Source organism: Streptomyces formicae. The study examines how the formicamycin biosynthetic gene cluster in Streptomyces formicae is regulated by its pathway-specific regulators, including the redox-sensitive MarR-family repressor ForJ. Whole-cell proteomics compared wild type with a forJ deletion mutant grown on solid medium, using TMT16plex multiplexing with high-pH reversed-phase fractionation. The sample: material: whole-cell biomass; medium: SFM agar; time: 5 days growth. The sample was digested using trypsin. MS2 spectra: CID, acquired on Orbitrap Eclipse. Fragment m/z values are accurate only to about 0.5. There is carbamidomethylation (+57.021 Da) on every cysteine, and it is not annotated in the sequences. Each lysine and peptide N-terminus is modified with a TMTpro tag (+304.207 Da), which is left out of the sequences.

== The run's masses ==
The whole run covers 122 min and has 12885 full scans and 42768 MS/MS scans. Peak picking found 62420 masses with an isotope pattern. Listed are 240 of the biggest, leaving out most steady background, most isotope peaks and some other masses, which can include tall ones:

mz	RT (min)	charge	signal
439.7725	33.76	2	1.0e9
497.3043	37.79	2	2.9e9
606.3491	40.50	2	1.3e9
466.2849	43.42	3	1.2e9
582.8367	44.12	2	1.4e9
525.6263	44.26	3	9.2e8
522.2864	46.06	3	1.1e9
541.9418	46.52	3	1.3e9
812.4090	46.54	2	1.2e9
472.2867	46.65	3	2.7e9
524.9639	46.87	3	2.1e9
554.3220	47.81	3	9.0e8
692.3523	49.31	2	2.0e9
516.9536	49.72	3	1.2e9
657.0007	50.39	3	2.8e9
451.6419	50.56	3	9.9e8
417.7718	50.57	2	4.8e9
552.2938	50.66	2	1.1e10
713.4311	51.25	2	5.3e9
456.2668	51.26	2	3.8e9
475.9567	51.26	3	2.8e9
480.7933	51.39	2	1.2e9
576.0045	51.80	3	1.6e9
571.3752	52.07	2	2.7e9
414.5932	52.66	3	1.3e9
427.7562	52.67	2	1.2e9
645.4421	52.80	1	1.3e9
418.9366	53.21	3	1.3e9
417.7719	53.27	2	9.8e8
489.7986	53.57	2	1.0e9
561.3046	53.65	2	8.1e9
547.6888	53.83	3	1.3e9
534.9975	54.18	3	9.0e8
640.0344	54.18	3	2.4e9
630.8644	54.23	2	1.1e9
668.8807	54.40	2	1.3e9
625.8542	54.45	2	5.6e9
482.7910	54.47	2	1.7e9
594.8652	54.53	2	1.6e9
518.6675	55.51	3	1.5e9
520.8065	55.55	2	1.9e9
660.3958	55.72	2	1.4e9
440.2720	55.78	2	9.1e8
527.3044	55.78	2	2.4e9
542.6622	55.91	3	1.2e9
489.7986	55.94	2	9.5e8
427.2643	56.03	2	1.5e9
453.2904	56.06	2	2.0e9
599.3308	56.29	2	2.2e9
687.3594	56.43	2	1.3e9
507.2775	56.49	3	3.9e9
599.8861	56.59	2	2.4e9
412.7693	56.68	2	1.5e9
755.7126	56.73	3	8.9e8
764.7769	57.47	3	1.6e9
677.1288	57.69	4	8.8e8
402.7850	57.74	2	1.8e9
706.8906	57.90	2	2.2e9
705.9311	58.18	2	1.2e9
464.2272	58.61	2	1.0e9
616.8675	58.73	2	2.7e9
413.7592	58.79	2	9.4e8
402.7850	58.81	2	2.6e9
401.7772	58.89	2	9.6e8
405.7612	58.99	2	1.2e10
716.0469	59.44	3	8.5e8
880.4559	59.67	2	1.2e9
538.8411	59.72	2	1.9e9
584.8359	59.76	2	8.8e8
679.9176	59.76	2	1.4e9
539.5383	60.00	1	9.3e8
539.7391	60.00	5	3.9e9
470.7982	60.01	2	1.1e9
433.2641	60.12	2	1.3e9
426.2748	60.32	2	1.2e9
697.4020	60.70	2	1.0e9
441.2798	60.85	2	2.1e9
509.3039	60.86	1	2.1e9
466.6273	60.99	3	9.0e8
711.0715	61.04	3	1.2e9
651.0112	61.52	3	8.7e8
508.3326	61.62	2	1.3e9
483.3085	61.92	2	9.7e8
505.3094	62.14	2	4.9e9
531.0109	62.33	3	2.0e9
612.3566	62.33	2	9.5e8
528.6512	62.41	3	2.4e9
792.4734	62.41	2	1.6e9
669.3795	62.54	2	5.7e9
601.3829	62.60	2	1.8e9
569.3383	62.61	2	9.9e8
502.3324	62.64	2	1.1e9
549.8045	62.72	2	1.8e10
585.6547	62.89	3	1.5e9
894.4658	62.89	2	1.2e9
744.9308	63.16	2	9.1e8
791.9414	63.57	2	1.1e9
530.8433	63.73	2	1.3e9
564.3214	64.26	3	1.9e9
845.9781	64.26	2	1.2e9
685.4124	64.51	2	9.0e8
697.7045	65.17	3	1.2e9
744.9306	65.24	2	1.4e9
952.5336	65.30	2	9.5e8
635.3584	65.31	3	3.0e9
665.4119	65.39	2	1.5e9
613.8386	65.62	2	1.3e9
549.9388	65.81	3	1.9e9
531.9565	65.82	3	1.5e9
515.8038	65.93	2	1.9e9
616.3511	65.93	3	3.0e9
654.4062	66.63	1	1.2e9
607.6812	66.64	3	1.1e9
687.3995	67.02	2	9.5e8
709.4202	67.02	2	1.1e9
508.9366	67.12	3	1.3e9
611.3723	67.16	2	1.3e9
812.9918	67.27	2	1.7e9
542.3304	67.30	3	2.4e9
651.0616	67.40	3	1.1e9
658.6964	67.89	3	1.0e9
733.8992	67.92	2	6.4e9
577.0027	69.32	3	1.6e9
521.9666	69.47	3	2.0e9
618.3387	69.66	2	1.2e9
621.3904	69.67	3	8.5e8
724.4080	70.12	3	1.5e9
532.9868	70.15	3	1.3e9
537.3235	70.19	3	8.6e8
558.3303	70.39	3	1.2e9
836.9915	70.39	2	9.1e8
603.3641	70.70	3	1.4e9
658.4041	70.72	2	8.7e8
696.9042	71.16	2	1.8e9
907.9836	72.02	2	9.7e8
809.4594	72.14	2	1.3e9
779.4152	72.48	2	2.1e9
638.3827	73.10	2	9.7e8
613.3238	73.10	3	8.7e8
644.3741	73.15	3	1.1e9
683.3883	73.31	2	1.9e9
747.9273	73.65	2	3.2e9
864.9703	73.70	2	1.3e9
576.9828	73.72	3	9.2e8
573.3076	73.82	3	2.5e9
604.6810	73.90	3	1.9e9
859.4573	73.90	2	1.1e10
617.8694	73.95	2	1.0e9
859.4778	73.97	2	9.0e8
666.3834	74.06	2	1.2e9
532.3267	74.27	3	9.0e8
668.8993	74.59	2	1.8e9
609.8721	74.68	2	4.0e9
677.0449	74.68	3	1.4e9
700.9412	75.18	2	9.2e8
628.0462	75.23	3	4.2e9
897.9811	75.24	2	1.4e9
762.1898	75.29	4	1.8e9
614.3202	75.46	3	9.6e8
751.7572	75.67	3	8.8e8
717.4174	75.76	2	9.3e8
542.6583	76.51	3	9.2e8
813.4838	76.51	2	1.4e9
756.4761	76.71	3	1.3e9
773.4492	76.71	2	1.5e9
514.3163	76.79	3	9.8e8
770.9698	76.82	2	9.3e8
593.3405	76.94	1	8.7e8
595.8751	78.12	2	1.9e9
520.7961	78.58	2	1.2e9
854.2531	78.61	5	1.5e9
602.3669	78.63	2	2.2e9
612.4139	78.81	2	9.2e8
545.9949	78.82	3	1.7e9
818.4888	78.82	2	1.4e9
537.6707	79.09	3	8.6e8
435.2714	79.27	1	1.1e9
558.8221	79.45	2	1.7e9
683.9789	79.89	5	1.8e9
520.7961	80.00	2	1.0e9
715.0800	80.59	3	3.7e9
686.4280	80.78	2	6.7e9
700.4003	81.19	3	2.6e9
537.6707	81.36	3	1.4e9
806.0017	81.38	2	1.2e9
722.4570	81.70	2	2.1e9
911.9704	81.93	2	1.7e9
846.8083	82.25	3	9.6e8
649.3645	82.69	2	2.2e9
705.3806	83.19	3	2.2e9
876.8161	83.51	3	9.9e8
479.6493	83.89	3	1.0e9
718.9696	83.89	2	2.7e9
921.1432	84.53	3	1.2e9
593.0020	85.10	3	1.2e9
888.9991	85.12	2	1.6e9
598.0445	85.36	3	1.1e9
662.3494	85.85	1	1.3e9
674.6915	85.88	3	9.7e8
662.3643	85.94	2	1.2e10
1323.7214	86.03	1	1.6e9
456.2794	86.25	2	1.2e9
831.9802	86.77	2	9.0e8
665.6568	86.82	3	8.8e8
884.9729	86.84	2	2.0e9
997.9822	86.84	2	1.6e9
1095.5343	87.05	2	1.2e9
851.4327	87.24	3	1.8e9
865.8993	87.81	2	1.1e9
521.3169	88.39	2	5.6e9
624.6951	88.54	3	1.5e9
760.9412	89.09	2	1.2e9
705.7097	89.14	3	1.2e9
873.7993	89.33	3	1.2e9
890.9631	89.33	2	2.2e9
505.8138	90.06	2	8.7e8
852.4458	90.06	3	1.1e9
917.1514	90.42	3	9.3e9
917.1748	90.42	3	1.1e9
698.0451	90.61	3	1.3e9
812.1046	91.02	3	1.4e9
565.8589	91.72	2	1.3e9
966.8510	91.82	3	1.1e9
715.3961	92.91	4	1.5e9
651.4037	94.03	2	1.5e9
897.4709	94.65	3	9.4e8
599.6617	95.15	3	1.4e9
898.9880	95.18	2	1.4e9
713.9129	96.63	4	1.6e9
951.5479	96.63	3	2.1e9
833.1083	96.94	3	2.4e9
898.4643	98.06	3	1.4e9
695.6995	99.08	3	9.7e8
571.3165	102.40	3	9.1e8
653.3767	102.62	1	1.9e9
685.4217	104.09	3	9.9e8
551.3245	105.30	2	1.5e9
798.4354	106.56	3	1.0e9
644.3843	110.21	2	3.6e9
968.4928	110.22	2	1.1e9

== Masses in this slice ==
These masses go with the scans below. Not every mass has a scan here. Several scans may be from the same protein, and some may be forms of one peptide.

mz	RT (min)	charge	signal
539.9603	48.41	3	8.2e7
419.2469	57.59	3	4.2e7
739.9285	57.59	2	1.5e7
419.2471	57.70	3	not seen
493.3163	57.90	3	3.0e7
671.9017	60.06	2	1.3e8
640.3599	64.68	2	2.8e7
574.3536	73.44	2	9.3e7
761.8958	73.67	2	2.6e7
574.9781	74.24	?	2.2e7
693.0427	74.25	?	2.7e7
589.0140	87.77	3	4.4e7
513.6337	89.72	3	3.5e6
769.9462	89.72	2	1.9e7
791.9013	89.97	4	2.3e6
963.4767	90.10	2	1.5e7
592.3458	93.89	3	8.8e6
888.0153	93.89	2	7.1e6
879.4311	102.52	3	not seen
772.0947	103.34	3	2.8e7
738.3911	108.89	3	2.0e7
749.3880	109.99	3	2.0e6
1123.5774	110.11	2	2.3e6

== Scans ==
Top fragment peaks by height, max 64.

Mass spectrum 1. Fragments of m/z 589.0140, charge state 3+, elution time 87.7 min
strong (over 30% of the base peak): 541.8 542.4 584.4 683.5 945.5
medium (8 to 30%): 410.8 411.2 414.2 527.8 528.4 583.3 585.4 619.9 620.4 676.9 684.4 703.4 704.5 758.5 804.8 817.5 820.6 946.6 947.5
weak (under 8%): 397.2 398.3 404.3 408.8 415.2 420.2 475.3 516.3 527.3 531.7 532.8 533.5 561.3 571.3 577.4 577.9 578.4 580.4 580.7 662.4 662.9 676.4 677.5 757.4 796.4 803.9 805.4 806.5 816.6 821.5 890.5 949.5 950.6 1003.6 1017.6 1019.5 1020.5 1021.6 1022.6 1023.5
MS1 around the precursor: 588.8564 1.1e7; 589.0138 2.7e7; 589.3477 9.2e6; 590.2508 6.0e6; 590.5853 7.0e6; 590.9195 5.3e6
Annotation: {"414.2": "y_4", "527.3": "y_5 +L", "584.4": "y_6 +G", "683.5": "y_7 +V", "820.6": "y_8 +H", "410.8": "y_8++", "949.5": "y_9 +E", "475.3": "y_9++", "404.3": "b_1 +V", "703.4": "b_4 +GEL", "816.6": "b_5 +L", "945.5": "b_6 +E", "541.8": "b_7++ +H", "619.9": "b_9++ +VG", "676.9": "b_10++ +L", "397.2": "y_4-NH3", "583.3": "precursor-H2O+++", "415.2": "y_4 isotope", "585.4": "y_6 isotope", "946.6": "b_6 isotope"}
Leading candidate: VGELLEHVGLPAAR
Match confidence: 99%
Source protein: Oligopeptide transport system permease protein OppB (KY5_5858c, A0A291QH86)

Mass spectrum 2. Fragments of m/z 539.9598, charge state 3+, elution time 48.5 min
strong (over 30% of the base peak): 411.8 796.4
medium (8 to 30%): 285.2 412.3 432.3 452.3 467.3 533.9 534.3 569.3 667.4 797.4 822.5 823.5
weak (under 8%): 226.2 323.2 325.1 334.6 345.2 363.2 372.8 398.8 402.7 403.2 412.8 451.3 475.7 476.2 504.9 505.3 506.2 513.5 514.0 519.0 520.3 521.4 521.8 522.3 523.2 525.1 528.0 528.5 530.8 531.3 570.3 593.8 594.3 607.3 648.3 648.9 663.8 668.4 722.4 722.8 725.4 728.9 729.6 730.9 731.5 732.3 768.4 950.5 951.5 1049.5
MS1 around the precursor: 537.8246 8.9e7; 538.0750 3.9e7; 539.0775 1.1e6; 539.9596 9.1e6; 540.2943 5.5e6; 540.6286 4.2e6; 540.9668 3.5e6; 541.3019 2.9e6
Annotation: {"345.2": "y_3 +AVR", "432.3": "y_4 +S", "569.3": "y_5 +H", "285.2": "y_5++", "725.4": "y_7 +GV", "822.5": "y_8 +P", "411.8": "y_8++", "452.3": "b_1 +F", "667.4": "b_3 +SQ", "796.4": "b_4 +E", "950.5": "b_6 +PG", "1049.5": "b_7 +V", "593.8": "b_8++ +H", "521.4": "b_2-H2O", "534.3": "precursor-H2O+++", "570.3": "y_5 isotope", "797.4": "b_4 isotope", "823.5": "y_8 isotope"}
Leading candidate: FSQEPGVHSAVR
Match confidence: 99%
Source protein: Putative peptidase (KY5_5229c, A0A291QFF3)

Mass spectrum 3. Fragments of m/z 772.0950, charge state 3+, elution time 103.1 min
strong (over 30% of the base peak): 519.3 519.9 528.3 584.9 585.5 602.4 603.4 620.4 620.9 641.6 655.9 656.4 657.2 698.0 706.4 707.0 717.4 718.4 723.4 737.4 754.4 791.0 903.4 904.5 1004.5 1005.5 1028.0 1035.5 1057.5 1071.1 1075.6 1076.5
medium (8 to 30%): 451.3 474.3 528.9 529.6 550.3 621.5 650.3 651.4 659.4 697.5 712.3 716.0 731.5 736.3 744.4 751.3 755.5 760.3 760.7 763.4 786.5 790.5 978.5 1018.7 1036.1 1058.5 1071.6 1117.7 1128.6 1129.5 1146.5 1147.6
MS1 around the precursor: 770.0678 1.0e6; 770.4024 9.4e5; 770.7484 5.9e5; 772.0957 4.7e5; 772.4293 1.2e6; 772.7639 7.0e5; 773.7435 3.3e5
Annotation: {"474.3": "y_4", "717.4": "y_6 +DQ", "903.4": "y_7 +W", "1004.5": "y_8 +T", "1075.6": "y_9 +A", "1146.5": "y_10 +A", "786.5": "b_5", "584.9": "b_9++", "620.4": "b_10++ +A", "655.9": "b_11++ +A", "706.4": "b_12++ +T", "978.5": "b_16++", "1035.5": "b_17++ +L", "1071.1": "b_18++ +A", "1128.6": "y_10-H2O", "1129.5": "y_10-NH3", "697.5": "b_12-H2O++", "790.5": "b_13-H2O++", "602.4": "b_3 or y_5", "718.4": "y_6 isotope", "904.5": "y_7 isotope", "1005.5": "y_8 isotope", "1147.6": "y_10 isotope"}
Leading candidate: IALPSPTALAATWDQDLAR
Match confidence: 99%
Source protein: Beta-glucosidase (KY5_2472c, A0A291Q6S7)

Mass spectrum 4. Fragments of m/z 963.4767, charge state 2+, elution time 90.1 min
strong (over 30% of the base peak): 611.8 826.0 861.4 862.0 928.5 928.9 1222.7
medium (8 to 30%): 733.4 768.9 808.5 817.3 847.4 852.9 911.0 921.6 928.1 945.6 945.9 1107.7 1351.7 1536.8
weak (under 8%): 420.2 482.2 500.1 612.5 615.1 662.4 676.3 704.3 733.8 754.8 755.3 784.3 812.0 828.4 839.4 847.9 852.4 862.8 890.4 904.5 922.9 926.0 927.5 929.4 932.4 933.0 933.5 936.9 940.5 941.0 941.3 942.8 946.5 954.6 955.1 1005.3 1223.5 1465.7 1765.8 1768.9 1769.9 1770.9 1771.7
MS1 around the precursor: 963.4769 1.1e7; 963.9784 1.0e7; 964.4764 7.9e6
Annotation: {"704.3": "y_6", "1005.3": "y_8 +WD", "808.5": "b_4", "921.6": "b_5 +I", "1107.7": "b_6 +W", "1222.7": "b_7 +D", "611.8": "b_7++", "1351.7": "b_8 +E", "733.4": "b_9++ +N", "1536.8": "b_10 +A", "768.9": "b_10++", "826.0": "b_11++ +N", "861.4": "b_12++ +A", "662.4": "b_3-NH3", "904.5": "b_5-NH3", "954.6": "precursor-H2O++", "1223.5": "b_7 isotope"}
Leading candidate: RAFEIWDENANAW
Match confidence: 95%
Source protein: Beta-glucosidase (KY5_2472c, A0A291Q6S7)

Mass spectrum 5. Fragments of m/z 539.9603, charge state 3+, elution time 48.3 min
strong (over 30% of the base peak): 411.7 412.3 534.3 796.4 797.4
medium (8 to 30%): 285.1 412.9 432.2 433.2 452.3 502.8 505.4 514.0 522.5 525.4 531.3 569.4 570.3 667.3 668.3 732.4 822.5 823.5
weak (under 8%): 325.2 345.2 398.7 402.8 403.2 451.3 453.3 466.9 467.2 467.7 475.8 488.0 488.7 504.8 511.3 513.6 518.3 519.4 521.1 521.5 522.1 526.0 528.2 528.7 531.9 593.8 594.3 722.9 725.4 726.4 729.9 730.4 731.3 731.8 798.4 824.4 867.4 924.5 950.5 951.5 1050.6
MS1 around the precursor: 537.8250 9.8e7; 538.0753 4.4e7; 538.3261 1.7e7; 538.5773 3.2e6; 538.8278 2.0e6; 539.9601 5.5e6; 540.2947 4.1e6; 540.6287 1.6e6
The same precursor as scan 2 and at about the same time. Recurring here: that scan's b_8++, y_3, y_4, y_5, y_5++, y_7, y_8 and y_8++.
Annotation: {"345.2": "y_3 +AVR", "432.2": "y_4 +S", "569.4": "y_5 +H", "285.1": "y_5++", "725.4": "y_7 +GV", "822.5": "y_8 +P", "411.7": "y_8++", "951.5": "y_9 +E", "452.3": "b_1 +F", "667.3": "b_3 +SQ", "796.4": "b_4 +E", "950.5": "b_6 +PG", "475.8": "b_6++", "525.4": "b_7++ +V", "593.8": "b_8++ +H", "531.3": "y_10-H2O++", "511.3": "a_2", "534.3": "precursor-H2O+++", "453.3": "b_1 isotope"}
Leading candidate: FSQEPGVHSAVR
Match confidence: 99%
Source protein: Putative peptidase (KY5_5229c, A0A291QFF3)

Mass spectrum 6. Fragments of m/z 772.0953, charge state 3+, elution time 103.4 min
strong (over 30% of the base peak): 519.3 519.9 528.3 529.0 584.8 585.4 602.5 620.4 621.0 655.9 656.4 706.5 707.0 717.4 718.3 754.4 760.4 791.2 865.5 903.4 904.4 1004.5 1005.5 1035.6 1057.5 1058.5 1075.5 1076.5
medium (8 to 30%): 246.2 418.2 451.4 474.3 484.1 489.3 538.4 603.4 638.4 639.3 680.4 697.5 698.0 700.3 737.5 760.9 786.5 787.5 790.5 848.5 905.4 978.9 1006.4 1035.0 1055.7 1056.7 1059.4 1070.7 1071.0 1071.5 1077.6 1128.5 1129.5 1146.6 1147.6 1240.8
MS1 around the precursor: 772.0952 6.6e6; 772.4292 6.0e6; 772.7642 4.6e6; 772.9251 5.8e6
The same precursor as scan 3 and at about the same time. The peaks in common include scan 3's b_17++, b_18++, y_4, y_6, y_7, y_8, y_9 and y_10.
Annotation: {"246.2": "y_2 +AR", "474.3": "y_4 +DL", "717.4": "y_6 +DQ", "903.4": "y_7 +W", "1004.5": "y_8 +T", "1075.5": "y_9 +A", "538.4": "y_9++", "1146.6": "y_10 +A", "418.2": "b_1 +I", "489.3": "b_2 +A", "786.5": "b_5 +LPS", "1055.7": "b_8 +PTA", "584.8": "b_9++ +L", "620.4": "b_10++ +A", "655.9": "b_11++ +A", "706.5": "b_12++ +T", "978.9": "b_16++", "1035.0": "b_17++ +L", "1071.0": "b_18++ +A", "700.3": "y_6-NH3", "697.5": "b_12-H2O++", "790.5": "b_13-H2O++", "602.5": "b_3 or y_5", "718.3": "y_6 isotope", "787.5": "b_5 isotope"}
Leading candidate: IALPSPTALAATWDQDLAR
Match confidence: 99%
Source protein: Beta-glucosidase (KY5_2472c, A0A291Q6S7)

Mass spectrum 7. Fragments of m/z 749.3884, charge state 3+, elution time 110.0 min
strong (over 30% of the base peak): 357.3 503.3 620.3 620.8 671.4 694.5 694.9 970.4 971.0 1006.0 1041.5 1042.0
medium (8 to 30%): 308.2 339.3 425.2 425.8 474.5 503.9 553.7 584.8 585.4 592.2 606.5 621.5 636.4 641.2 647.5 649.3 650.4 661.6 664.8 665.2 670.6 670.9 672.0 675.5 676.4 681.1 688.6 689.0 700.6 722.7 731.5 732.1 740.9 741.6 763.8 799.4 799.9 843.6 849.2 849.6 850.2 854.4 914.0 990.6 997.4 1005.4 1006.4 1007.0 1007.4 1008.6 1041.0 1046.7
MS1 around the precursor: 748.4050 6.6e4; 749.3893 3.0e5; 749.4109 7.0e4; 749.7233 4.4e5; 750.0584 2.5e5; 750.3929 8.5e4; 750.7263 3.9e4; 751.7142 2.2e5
Annotation: {"308.2": "y_3 +AAF", "649.3": "y_6 +VEL", "592.2": "b_3 +ESA", "620.3": "b_10++", "670.9": "b_11++ +T", "763.8": "b_13++ +DA", "799.4": "b_14++ +A", "970.4": "b_17++ +VEL", "1006.0": "b_18++ +A", "1041.5": "b_19++ +A", "503.3": "b_2-H2O or b_8++", "849.2": "b_6 or b_15++"}
Leading candidate: ESASGIVGYATDAAVELAAF
Match confidence: 90%
Source protein: Putative peptidase (KY5_5229c, A0A291QFF3)

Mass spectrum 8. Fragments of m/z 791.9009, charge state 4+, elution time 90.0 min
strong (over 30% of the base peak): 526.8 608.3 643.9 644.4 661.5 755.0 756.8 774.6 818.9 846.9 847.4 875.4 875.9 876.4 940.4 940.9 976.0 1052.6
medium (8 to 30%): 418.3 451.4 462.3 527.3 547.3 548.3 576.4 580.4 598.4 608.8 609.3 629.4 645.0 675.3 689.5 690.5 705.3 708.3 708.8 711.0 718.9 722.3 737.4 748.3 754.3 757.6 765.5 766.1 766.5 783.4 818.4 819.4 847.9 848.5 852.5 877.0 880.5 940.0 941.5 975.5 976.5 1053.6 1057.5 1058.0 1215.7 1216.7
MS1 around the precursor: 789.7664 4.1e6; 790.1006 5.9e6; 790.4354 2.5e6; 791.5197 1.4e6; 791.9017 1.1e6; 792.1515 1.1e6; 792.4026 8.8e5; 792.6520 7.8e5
Annotation: {"754.3": "y_13++", "818.9": "y_15++ +GA", "847.4": "y_16++ +G", "875.9": "y_17++ +G", "940.4": "y_18++ +E", "975.5": "y_19++ +A", "1057.5": "y_20++ +Y", "705.3": "y_20+++", "748.3": "y_21+++ +E", "576.4": "b_3 +AAE", "689.5": "b_4 +L", "852.5": "b_5 +Y", "1052.6": "b_7 +AE", "1215.7": "b_8 +Y", "548.3": "a_3", "690.5": "b_4 isotope", "1053.6": "b_7 isotope"}
Leading candidate: AAELYAEYAEGGGADQDFSGIVTTLRR
Match confidence: 90%
Source protein: 3-hydroxyisobutyrate dehydrogenase (KY5_7617, A0A291QMI1)

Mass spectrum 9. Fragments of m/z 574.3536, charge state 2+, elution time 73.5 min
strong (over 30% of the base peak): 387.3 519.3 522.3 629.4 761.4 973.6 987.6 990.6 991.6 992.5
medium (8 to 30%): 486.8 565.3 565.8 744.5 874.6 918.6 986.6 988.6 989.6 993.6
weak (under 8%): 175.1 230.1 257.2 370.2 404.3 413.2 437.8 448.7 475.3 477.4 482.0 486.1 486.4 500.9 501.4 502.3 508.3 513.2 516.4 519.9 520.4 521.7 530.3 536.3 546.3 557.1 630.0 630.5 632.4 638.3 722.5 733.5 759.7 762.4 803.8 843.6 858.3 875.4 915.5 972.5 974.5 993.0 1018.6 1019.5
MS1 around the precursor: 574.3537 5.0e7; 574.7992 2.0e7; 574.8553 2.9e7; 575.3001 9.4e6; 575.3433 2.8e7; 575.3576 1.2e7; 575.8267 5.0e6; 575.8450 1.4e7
Annotation: {"175.1": "y_1 +R", "387.3": "y_3 +LV", "516.4": "y_4 +E", "629.4": "y_5 +L", "744.5": "y_6 +D", "404.3": "b_1 +V", "519.3": "b_2 +D", "632.4": "b_3 +L", "761.4": "b_4 +E", "874.6": "b_5 +L", "973.6": "b_6 +V", "257.2": "y_2-NH3", "370.2": "y_3-NH3", "501.4": "b_2-H2O", "733.5": "a_4", "565.3": "precursor-H2O++", "762.4": "b_4 isotope", "875.4": "b_5 isotope", "974.5": "b_6 isotope"}
Leading candidate: VDLELVR
Match confidence: 99%
Source protein: YbaK/aminoacyl-tRNA synthetase-associated domain-containing protein (KY5_3358, A0A291QA28)

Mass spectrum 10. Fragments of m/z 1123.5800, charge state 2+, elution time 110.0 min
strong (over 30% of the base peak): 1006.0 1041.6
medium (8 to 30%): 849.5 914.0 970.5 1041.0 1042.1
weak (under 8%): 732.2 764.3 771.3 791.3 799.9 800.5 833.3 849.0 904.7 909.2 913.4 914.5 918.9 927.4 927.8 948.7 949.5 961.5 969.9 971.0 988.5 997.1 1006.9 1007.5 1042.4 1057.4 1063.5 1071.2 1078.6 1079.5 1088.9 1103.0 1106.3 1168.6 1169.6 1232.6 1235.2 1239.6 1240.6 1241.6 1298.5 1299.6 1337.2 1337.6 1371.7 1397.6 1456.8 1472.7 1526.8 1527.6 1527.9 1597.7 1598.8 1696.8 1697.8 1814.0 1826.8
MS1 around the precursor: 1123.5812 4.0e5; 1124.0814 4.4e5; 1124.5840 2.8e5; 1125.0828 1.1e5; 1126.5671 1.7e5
Annotation: {"1078.6": "y_11", "849.5": "b_6", "1168.6": "b_9 +VGY", "1239.6": "b_10 +A", "1597.7": "b_14", "1696.8": "b_15 +V"}
Leading candidate: ESASGIVGYATDAAVELAAF
Match confidence: 90%
Source protein: Putative peptidase (KY5_5229c, A0A291QFF3)

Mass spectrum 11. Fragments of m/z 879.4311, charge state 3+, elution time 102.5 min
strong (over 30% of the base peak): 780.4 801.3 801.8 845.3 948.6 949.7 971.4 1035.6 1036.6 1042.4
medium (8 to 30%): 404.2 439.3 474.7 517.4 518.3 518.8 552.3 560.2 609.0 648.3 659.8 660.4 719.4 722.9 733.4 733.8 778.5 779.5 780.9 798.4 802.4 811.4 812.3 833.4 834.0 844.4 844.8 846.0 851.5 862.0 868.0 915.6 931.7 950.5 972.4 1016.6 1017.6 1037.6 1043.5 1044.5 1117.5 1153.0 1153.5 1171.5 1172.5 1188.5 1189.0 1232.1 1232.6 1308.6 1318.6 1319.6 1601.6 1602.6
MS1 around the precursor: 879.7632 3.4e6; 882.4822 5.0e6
Annotation: {"404.2": "y_4", "648.3": "y_6 +DE", "811.4": "y_7 +Y", "971.4": "y_8 +C", "1042.4": "y_9 +A", "1171.5": "y_10 +E", "659.8": "y_11++ +F", "1601.6": "y_13 +PW", "801.8": "y_13++", "845.3": "y_14++ +S", "517.4": "b_2 +LV", "778.5": "b_4 +FN", "948.6": "b_6 +VA", "1035.6": "b_7 +S", "733.8": "b_10++ +PWF", "798.4": "b_11++ +E", "833.4": "b_12++ +A", "1117.5": "b_16++", "1153.0": "b_17++ +A", "1232.1": "b_19++ +AS", "1153.5": "y_10-H2O", "1318.6": "y_11 or b_9", "779.5": "b_4 isotope", "812.3": "y_7 isotope", "972.4": "y_8 isotope", "1036.6": "b_7 isotope", "1043.5": "y_9 isotope", "1172.5": "y_10 isotope"}
Leading candidate: LVFNVASPWFEACYDEAASR
Match confidence: 99%
Source protein: SAM-dependent methyltransferase YafE (UbiE-like protein) (KY5_2793c, A0A291Q7W7)

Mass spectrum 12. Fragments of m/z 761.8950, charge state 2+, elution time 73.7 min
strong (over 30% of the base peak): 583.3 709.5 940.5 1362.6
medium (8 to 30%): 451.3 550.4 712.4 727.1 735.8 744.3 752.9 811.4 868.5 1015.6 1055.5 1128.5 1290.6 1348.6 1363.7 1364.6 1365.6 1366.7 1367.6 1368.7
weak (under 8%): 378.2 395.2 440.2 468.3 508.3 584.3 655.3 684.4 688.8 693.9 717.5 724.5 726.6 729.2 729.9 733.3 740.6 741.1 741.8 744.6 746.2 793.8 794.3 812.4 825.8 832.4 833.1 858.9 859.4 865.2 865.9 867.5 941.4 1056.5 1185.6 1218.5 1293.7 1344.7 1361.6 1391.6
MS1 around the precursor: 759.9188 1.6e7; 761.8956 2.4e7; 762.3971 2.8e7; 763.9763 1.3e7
Annotation: {"395.2": "y_3 +GYR", "508.3": "y_4 +I", "655.3": "y_5 +F", "811.4": "y_7 +GV", "940.5": "y_8 +E", "1055.5": "y_9 +D", "468.3": "b_1 +Y", "583.3": "b_2 +D", "712.4": "b_3 +E", "868.5": "b_5 +GV", "1015.6": "b_6 +F", "1128.5": "b_7 +I", "1185.6": "b_8 +G", "1348.6": "b_9 +Y", "378.2": "y_3-NH3", "440.2": "a_1", "684.4": "a_3", "752.9": "precursor-H2O++", "584.3": "b_2 isotope", "812.4": "y_7 isotope", "941.4": "y_8 isotope", "1056.5": "y_9 isotope"}
Leading candidate: YDEGVFIGYR
Match confidence: 99%
Source protein: Beta-glucosidase (KY5_2472c, A0A291Q6S7)

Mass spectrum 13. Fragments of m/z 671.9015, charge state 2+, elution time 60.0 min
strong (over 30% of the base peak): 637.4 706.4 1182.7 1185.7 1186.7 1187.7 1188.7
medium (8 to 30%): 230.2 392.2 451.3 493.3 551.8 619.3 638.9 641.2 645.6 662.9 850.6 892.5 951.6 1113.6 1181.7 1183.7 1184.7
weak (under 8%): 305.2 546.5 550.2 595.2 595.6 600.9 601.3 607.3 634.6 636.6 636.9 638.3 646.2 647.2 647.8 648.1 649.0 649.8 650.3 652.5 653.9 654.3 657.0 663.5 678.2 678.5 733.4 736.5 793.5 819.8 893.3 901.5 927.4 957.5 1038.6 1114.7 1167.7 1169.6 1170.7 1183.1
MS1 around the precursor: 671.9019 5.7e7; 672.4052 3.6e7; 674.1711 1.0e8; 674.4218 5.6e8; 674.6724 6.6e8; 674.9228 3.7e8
Annotation: {"451.3": "y_1 +K", "637.4": "y_2 +W", "736.5": "y_3 +V", "793.5": "y_4 +G", "850.6": "y_5 +G", "951.6": "y_6 +T", "392.2": "b_1 +S", "493.3": "b_2 +T", "550.2": "b_3 +G", "607.3": "b_4 +G", "706.4": "b_5 +V", "892.5": "b_6 +W", "619.3": "y_2-H2O", "662.9": "precursor-H2O++", "638.3": "y_2 isotope", "893.3": "b_6 isotope"}
Leading candidate: STGGVWK
Match confidence: 99%
Source protein: Putative oxidoreductase (KY5_3993, A0A291QBC9)

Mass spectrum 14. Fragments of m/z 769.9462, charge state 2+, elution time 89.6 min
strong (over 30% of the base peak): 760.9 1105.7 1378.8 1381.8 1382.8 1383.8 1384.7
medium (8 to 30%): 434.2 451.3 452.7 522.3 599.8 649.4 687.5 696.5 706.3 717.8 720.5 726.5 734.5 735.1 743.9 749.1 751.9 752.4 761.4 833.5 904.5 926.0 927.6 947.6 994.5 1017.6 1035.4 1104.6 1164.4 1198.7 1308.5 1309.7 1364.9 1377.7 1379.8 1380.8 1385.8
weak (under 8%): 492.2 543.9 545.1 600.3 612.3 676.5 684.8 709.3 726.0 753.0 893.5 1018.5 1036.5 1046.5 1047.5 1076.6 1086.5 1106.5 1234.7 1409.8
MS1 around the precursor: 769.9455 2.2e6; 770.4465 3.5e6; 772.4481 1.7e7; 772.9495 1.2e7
Annotation: {"522.3": "y_4", "706.3": "y_6 +AL", "947.6": "y_8 +QI", "1105.7": "y_10 +SA", "434.2": "b_1 +E", "720.5": "b_4 +SAQ", "833.5": "b_5 +I", "904.5": "b_6 +A", "1017.6": "b_7 +L", "1104.6": "b_8 +S", "1364.9": "b_10 +FL", "1086.5": "b_8-H2O", "1234.7": "b_9-NH3", "1076.6": "a_8", "760.9": "precursor-H2O++", "1106.5": "y_10 isotope"}
Leading candidate: ESAQIALSFLR
Match confidence: 99%
Source protein: Lon protease (lon, A0A291QFG1)

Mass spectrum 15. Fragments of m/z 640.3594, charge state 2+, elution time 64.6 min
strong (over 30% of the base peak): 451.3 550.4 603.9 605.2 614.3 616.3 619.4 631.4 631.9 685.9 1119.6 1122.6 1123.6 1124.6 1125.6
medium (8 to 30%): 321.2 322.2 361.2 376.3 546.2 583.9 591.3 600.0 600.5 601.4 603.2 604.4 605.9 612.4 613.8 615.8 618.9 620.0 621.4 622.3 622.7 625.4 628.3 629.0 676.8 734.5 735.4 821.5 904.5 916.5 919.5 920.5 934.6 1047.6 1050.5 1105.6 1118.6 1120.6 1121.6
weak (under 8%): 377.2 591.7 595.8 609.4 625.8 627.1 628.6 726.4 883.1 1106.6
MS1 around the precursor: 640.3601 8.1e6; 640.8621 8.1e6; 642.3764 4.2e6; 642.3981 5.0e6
Annotation: {"546.2": "y_5", "904.5": "y_8 +NML", "376.3": "b_1 +A", "621.4": "b_3 +NM", "734.5": "b_4 +L", "821.5": "b_5 +S", "934.6": "b_6 +L", "1105.6": "b_8 +GN", "604.4": "b_3-NH3", "916.5": "b_6-H2O", "631.4": "precursor-H2O++", "1106.6": "b_8 isotope"}
Leading candidate: ANMLSLGNR
Match confidence: 98%
Source protein: Histidine/lysine/arginine/ornithine transport system permease protein HisM (KY5_5401c, A0A291QFC7)

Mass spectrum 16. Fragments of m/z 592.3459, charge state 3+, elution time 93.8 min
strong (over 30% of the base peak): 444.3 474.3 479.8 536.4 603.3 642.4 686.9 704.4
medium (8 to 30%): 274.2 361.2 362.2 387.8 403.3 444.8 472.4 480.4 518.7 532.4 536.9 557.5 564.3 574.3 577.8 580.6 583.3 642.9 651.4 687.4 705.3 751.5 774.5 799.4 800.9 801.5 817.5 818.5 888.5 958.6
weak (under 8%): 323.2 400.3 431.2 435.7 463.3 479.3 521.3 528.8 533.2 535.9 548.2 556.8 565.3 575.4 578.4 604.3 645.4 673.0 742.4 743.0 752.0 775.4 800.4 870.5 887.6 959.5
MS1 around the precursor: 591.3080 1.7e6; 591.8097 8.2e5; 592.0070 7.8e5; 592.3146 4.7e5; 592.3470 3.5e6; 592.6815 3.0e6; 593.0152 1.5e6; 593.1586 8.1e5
Annotation: {"274.2": "y_2 +VR", "403.3": "y_3 +E", "474.3": "y_4 +A", "603.3": "y_5 +E", "704.4": "y_6 +T", "817.5": "y_7 +L", "888.5": "y_8 +A", "444.8": "y_8++", "532.4": "b_2 +QV", "645.4": "b_3 +L", "774.5": "b_4 +E", "887.6": "b_5 +L", "958.6": "b_6 +A", "479.8": "b_6++", "536.4": "b_7++ +L", "651.4": "b_9++ +TE", "686.9": "b_10++ +A", "751.5": "b_11++ +E", "800.9": "b_12++ +V", "799.4": "y_7-H2O", "556.8": "y_10-H2O++", "577.8": "b_8-H2O++", "642.4": "b_9-H2O++", "742.4": "b_11-H2O++", "604.3": "y_5 isotope", "705.3": "y_6 isotope", "775.4": "b_4 isotope", "818.5": "y_7 isotope", "959.5": "b_6 isotope"}
Leading candidate: QVLELALTEAEVR
Match confidence: 99%
Source protein: Lon protease (lon, A0A291QFG1)

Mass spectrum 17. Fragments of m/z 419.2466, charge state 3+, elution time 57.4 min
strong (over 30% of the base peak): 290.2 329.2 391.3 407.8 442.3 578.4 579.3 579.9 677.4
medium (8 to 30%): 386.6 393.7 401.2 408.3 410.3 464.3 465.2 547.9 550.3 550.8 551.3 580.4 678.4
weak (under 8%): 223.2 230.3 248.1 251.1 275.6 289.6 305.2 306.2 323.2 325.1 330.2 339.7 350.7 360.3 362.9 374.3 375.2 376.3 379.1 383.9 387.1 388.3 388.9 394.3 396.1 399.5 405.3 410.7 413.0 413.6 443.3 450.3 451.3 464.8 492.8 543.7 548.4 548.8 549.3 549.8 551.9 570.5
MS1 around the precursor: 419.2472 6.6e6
Annotation: {"329.2": "y_3 +GPR", "442.3": "y_4 +L", "579.3": "y_5 +H", "290.2": "y_5++", "465.2": "b_1 +C", "578.4": "b_2 +L", "677.4": "b_3 +V", "407.8": "b_4++ +H", "464.3": "b_5++ +L", "550.3": "a_2", "443.3": "y_4 isotope"}
Leading candidate: CLVHLGPR
Match confidence: 99%
Source protein: Beta-glucosidase (KY5_2472c, A0A291Q6S7)

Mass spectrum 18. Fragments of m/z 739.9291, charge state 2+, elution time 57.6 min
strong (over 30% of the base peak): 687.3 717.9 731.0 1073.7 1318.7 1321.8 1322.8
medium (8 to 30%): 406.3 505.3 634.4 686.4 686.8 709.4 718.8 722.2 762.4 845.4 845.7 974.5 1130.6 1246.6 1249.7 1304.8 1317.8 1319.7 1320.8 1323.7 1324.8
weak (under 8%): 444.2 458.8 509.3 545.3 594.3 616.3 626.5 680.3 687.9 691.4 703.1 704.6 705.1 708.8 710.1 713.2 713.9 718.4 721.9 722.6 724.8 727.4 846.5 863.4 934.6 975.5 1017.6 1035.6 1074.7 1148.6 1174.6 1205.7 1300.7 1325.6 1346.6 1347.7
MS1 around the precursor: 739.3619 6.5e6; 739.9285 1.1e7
Annotation: {"444.2": "y_4", "545.3": "y_5 +T", "845.4": "y_9", "974.5": "y_10 +E", "1073.7": "y_11 +V", "406.3": "b_1 +T", "505.3": "b_2 +V", "634.4": "b_3 +E", "691.4": "b_4 +G", "762.4": "b_5 +A", "863.4": "b_6 +T", "934.6": "b_7 +A", "1035.6": "b_8 +T", "1148.6": "b_9 +I", "1205.7": "b_10 +G", "1304.8": "b_11 +V", "1017.6": "b_8-H2O", "1130.6": "b_9-H2O", "731.0": "precursor-H2O++", "975.5": "y_10 isotope", "1074.7": "y_11 isotope"}
Leading candidate: TVEGATATIGVR
Match confidence: 99%
Source protein: Beta-glucosidase (KY5_2472c, A0A291Q6S7)

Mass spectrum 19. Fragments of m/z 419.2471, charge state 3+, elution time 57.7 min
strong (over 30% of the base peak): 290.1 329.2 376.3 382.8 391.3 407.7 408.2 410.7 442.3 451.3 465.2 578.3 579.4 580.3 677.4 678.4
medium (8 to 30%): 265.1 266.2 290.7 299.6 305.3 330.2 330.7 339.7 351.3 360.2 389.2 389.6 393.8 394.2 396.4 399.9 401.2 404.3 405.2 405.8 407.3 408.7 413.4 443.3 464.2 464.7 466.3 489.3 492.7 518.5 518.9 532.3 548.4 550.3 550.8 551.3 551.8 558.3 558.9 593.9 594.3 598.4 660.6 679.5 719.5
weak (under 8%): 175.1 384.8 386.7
Same precursor as scan 17 and at about the same time. The peaks in common include that scan's b_2, b_3, b_4++, b_5++, y_3, y_4, y_5 and y_5++.
Annotation: {"175.1": "y_1 +R", "329.2": "y_3 +GP", "442.3": "y_4 +L", "579.4": "y_5 +H", "290.1": "y_5++", "339.7": "y_6++ +V", "396.4": "y_7++ +L", "465.2": "b_1 +C", "578.3": "b_2 +L", "677.4": "b_3 +V", "407.7": "b_4++ +H", "464.2": "b_5++ +L", "492.7": "b_6++ +G", "443.3": "y_4 isotope", "466.3": "b_1 isotope", "580.3": "y_5 isotope"}
Leading candidate: CLVHLGPR
Match confidence: 99%
Source protein: Beta-glucosidase (KY5_2472c, A0A291Q6S7)

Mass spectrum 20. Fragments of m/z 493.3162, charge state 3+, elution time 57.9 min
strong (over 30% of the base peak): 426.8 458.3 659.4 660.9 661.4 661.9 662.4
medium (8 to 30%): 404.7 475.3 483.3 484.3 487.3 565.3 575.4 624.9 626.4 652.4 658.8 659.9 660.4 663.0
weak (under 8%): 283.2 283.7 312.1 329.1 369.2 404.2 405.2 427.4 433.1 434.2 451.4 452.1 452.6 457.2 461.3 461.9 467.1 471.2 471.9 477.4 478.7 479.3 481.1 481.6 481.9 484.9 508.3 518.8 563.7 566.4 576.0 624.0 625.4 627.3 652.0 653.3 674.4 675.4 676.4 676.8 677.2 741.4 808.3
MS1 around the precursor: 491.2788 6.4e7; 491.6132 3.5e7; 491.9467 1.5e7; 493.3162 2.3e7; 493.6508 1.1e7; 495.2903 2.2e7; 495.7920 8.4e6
Annotation: {"329.1": "y_3 +PGR", "626.4": "y_6 +LAL", "741.4": "y_7 +D", "426.8": "b_2++ +KD", "483.3": "b_3++ +L", "575.4": "b_5++ +AL", "652.4": "b_7++ +PG", "487.3": "precursor-H2O+++", "627.3": "y_6 isotope"}
Leading candidate: KDLALPGR
Match confidence: 90%
Source protein: Beta-glucosidase (KY5_2472c, A0A291Q6S7)

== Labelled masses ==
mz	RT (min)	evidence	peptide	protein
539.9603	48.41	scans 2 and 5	FSQEPGVHSAVR	Putative peptidase (A0A291QFF3)
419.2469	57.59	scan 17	CLVHLGPR	Beta-glucosidase (A0A291Q6S7)
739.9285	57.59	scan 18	TVEGATATIGVR	Beta-glucosidase (A0A291Q6S7)
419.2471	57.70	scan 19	CLVHLGPR	Beta-glucosidase (A0A291Q6S7)
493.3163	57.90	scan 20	KDLALPGR	Beta-glucosidase (A0A291Q6S7)
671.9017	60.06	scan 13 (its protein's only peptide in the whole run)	STGGVWK	Putative oxidoreductase (A0A291QBC9) (rests on one peptide)
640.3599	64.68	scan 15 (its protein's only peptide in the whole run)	ANMLSLGNR	Histidine/lysine/arginine/ornithine transport system permease protein HisM (A0A291QFC7) (rests on one peptide)
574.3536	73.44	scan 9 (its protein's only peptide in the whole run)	VDLELVR	YbaK/aminoacyl-tRNA synthetase-associated domain-containing protein (A0A291QA28) (rests on one peptide)
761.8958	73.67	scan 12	YDEGVFIGYR	Beta-glucosidase (A0A291Q6S7)
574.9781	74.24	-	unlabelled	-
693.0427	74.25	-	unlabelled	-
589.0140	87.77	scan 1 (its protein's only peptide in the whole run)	VGELLEHVGLPAAR	Oligopeptide transport system permease protein OppB (A0A291QH86) (rests on one peptide)
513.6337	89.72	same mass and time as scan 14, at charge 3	ESAQIALSFLR	lon
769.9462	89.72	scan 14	ESAQIALSFLR	lon
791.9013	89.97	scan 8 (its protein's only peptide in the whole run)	AAELYAEYAEGGGADQDFSGIVTTLRR	3-hydroxyisobutyrate dehydrogenase (A0A291QMI1) (rests on one peptide)
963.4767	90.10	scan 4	RAFEIWDENANAW	Beta-glucosidase (A0A291Q6S7)
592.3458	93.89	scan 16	QVLELALTEAEVR	lon
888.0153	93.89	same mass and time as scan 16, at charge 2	QVLELALTEAEVR	lon
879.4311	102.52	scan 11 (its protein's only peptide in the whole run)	LVFNVASPWFEACYDEAASR	SAM-dependent methyltransferase YafE (UbiE-like protein) (A0A291Q7W7) (rests on one peptide)
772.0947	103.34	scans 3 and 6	IALPSPTALAATWDQDLAR	Beta-glucosidase (A0A291Q6S7)
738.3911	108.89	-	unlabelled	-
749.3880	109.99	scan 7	ESASGIVGYATDAAVELAAF	Putative peptidase (A0A291QFF3)
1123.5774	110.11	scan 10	ESASGIVGYATDAAVELAAF	Putative peptidase (A0A291QFF3)

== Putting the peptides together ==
- Scans 2, 5, 7 and 10: 2 peptides of Putative peptidase (KY5_5229c, A0A291QFF3). These scans cover residues 104-123 and 417-428 of its 727 residues.
- Scans 3, 4, 6, 12, 17, 18, 19 and 20: 6 peptides of Beta-glucosidase (KY5_2472c, A0A291Q6S7). These scans cover residues 76-94, 539-546, 584-591, 679-688, 716-727 and 779-791 of its 817 residues.
- Scans 14 and 16: 2 peptides of Lon protease (lon, A0A291QFG1). These scans cover residues 657-667 and 786-798 of its 803 residues.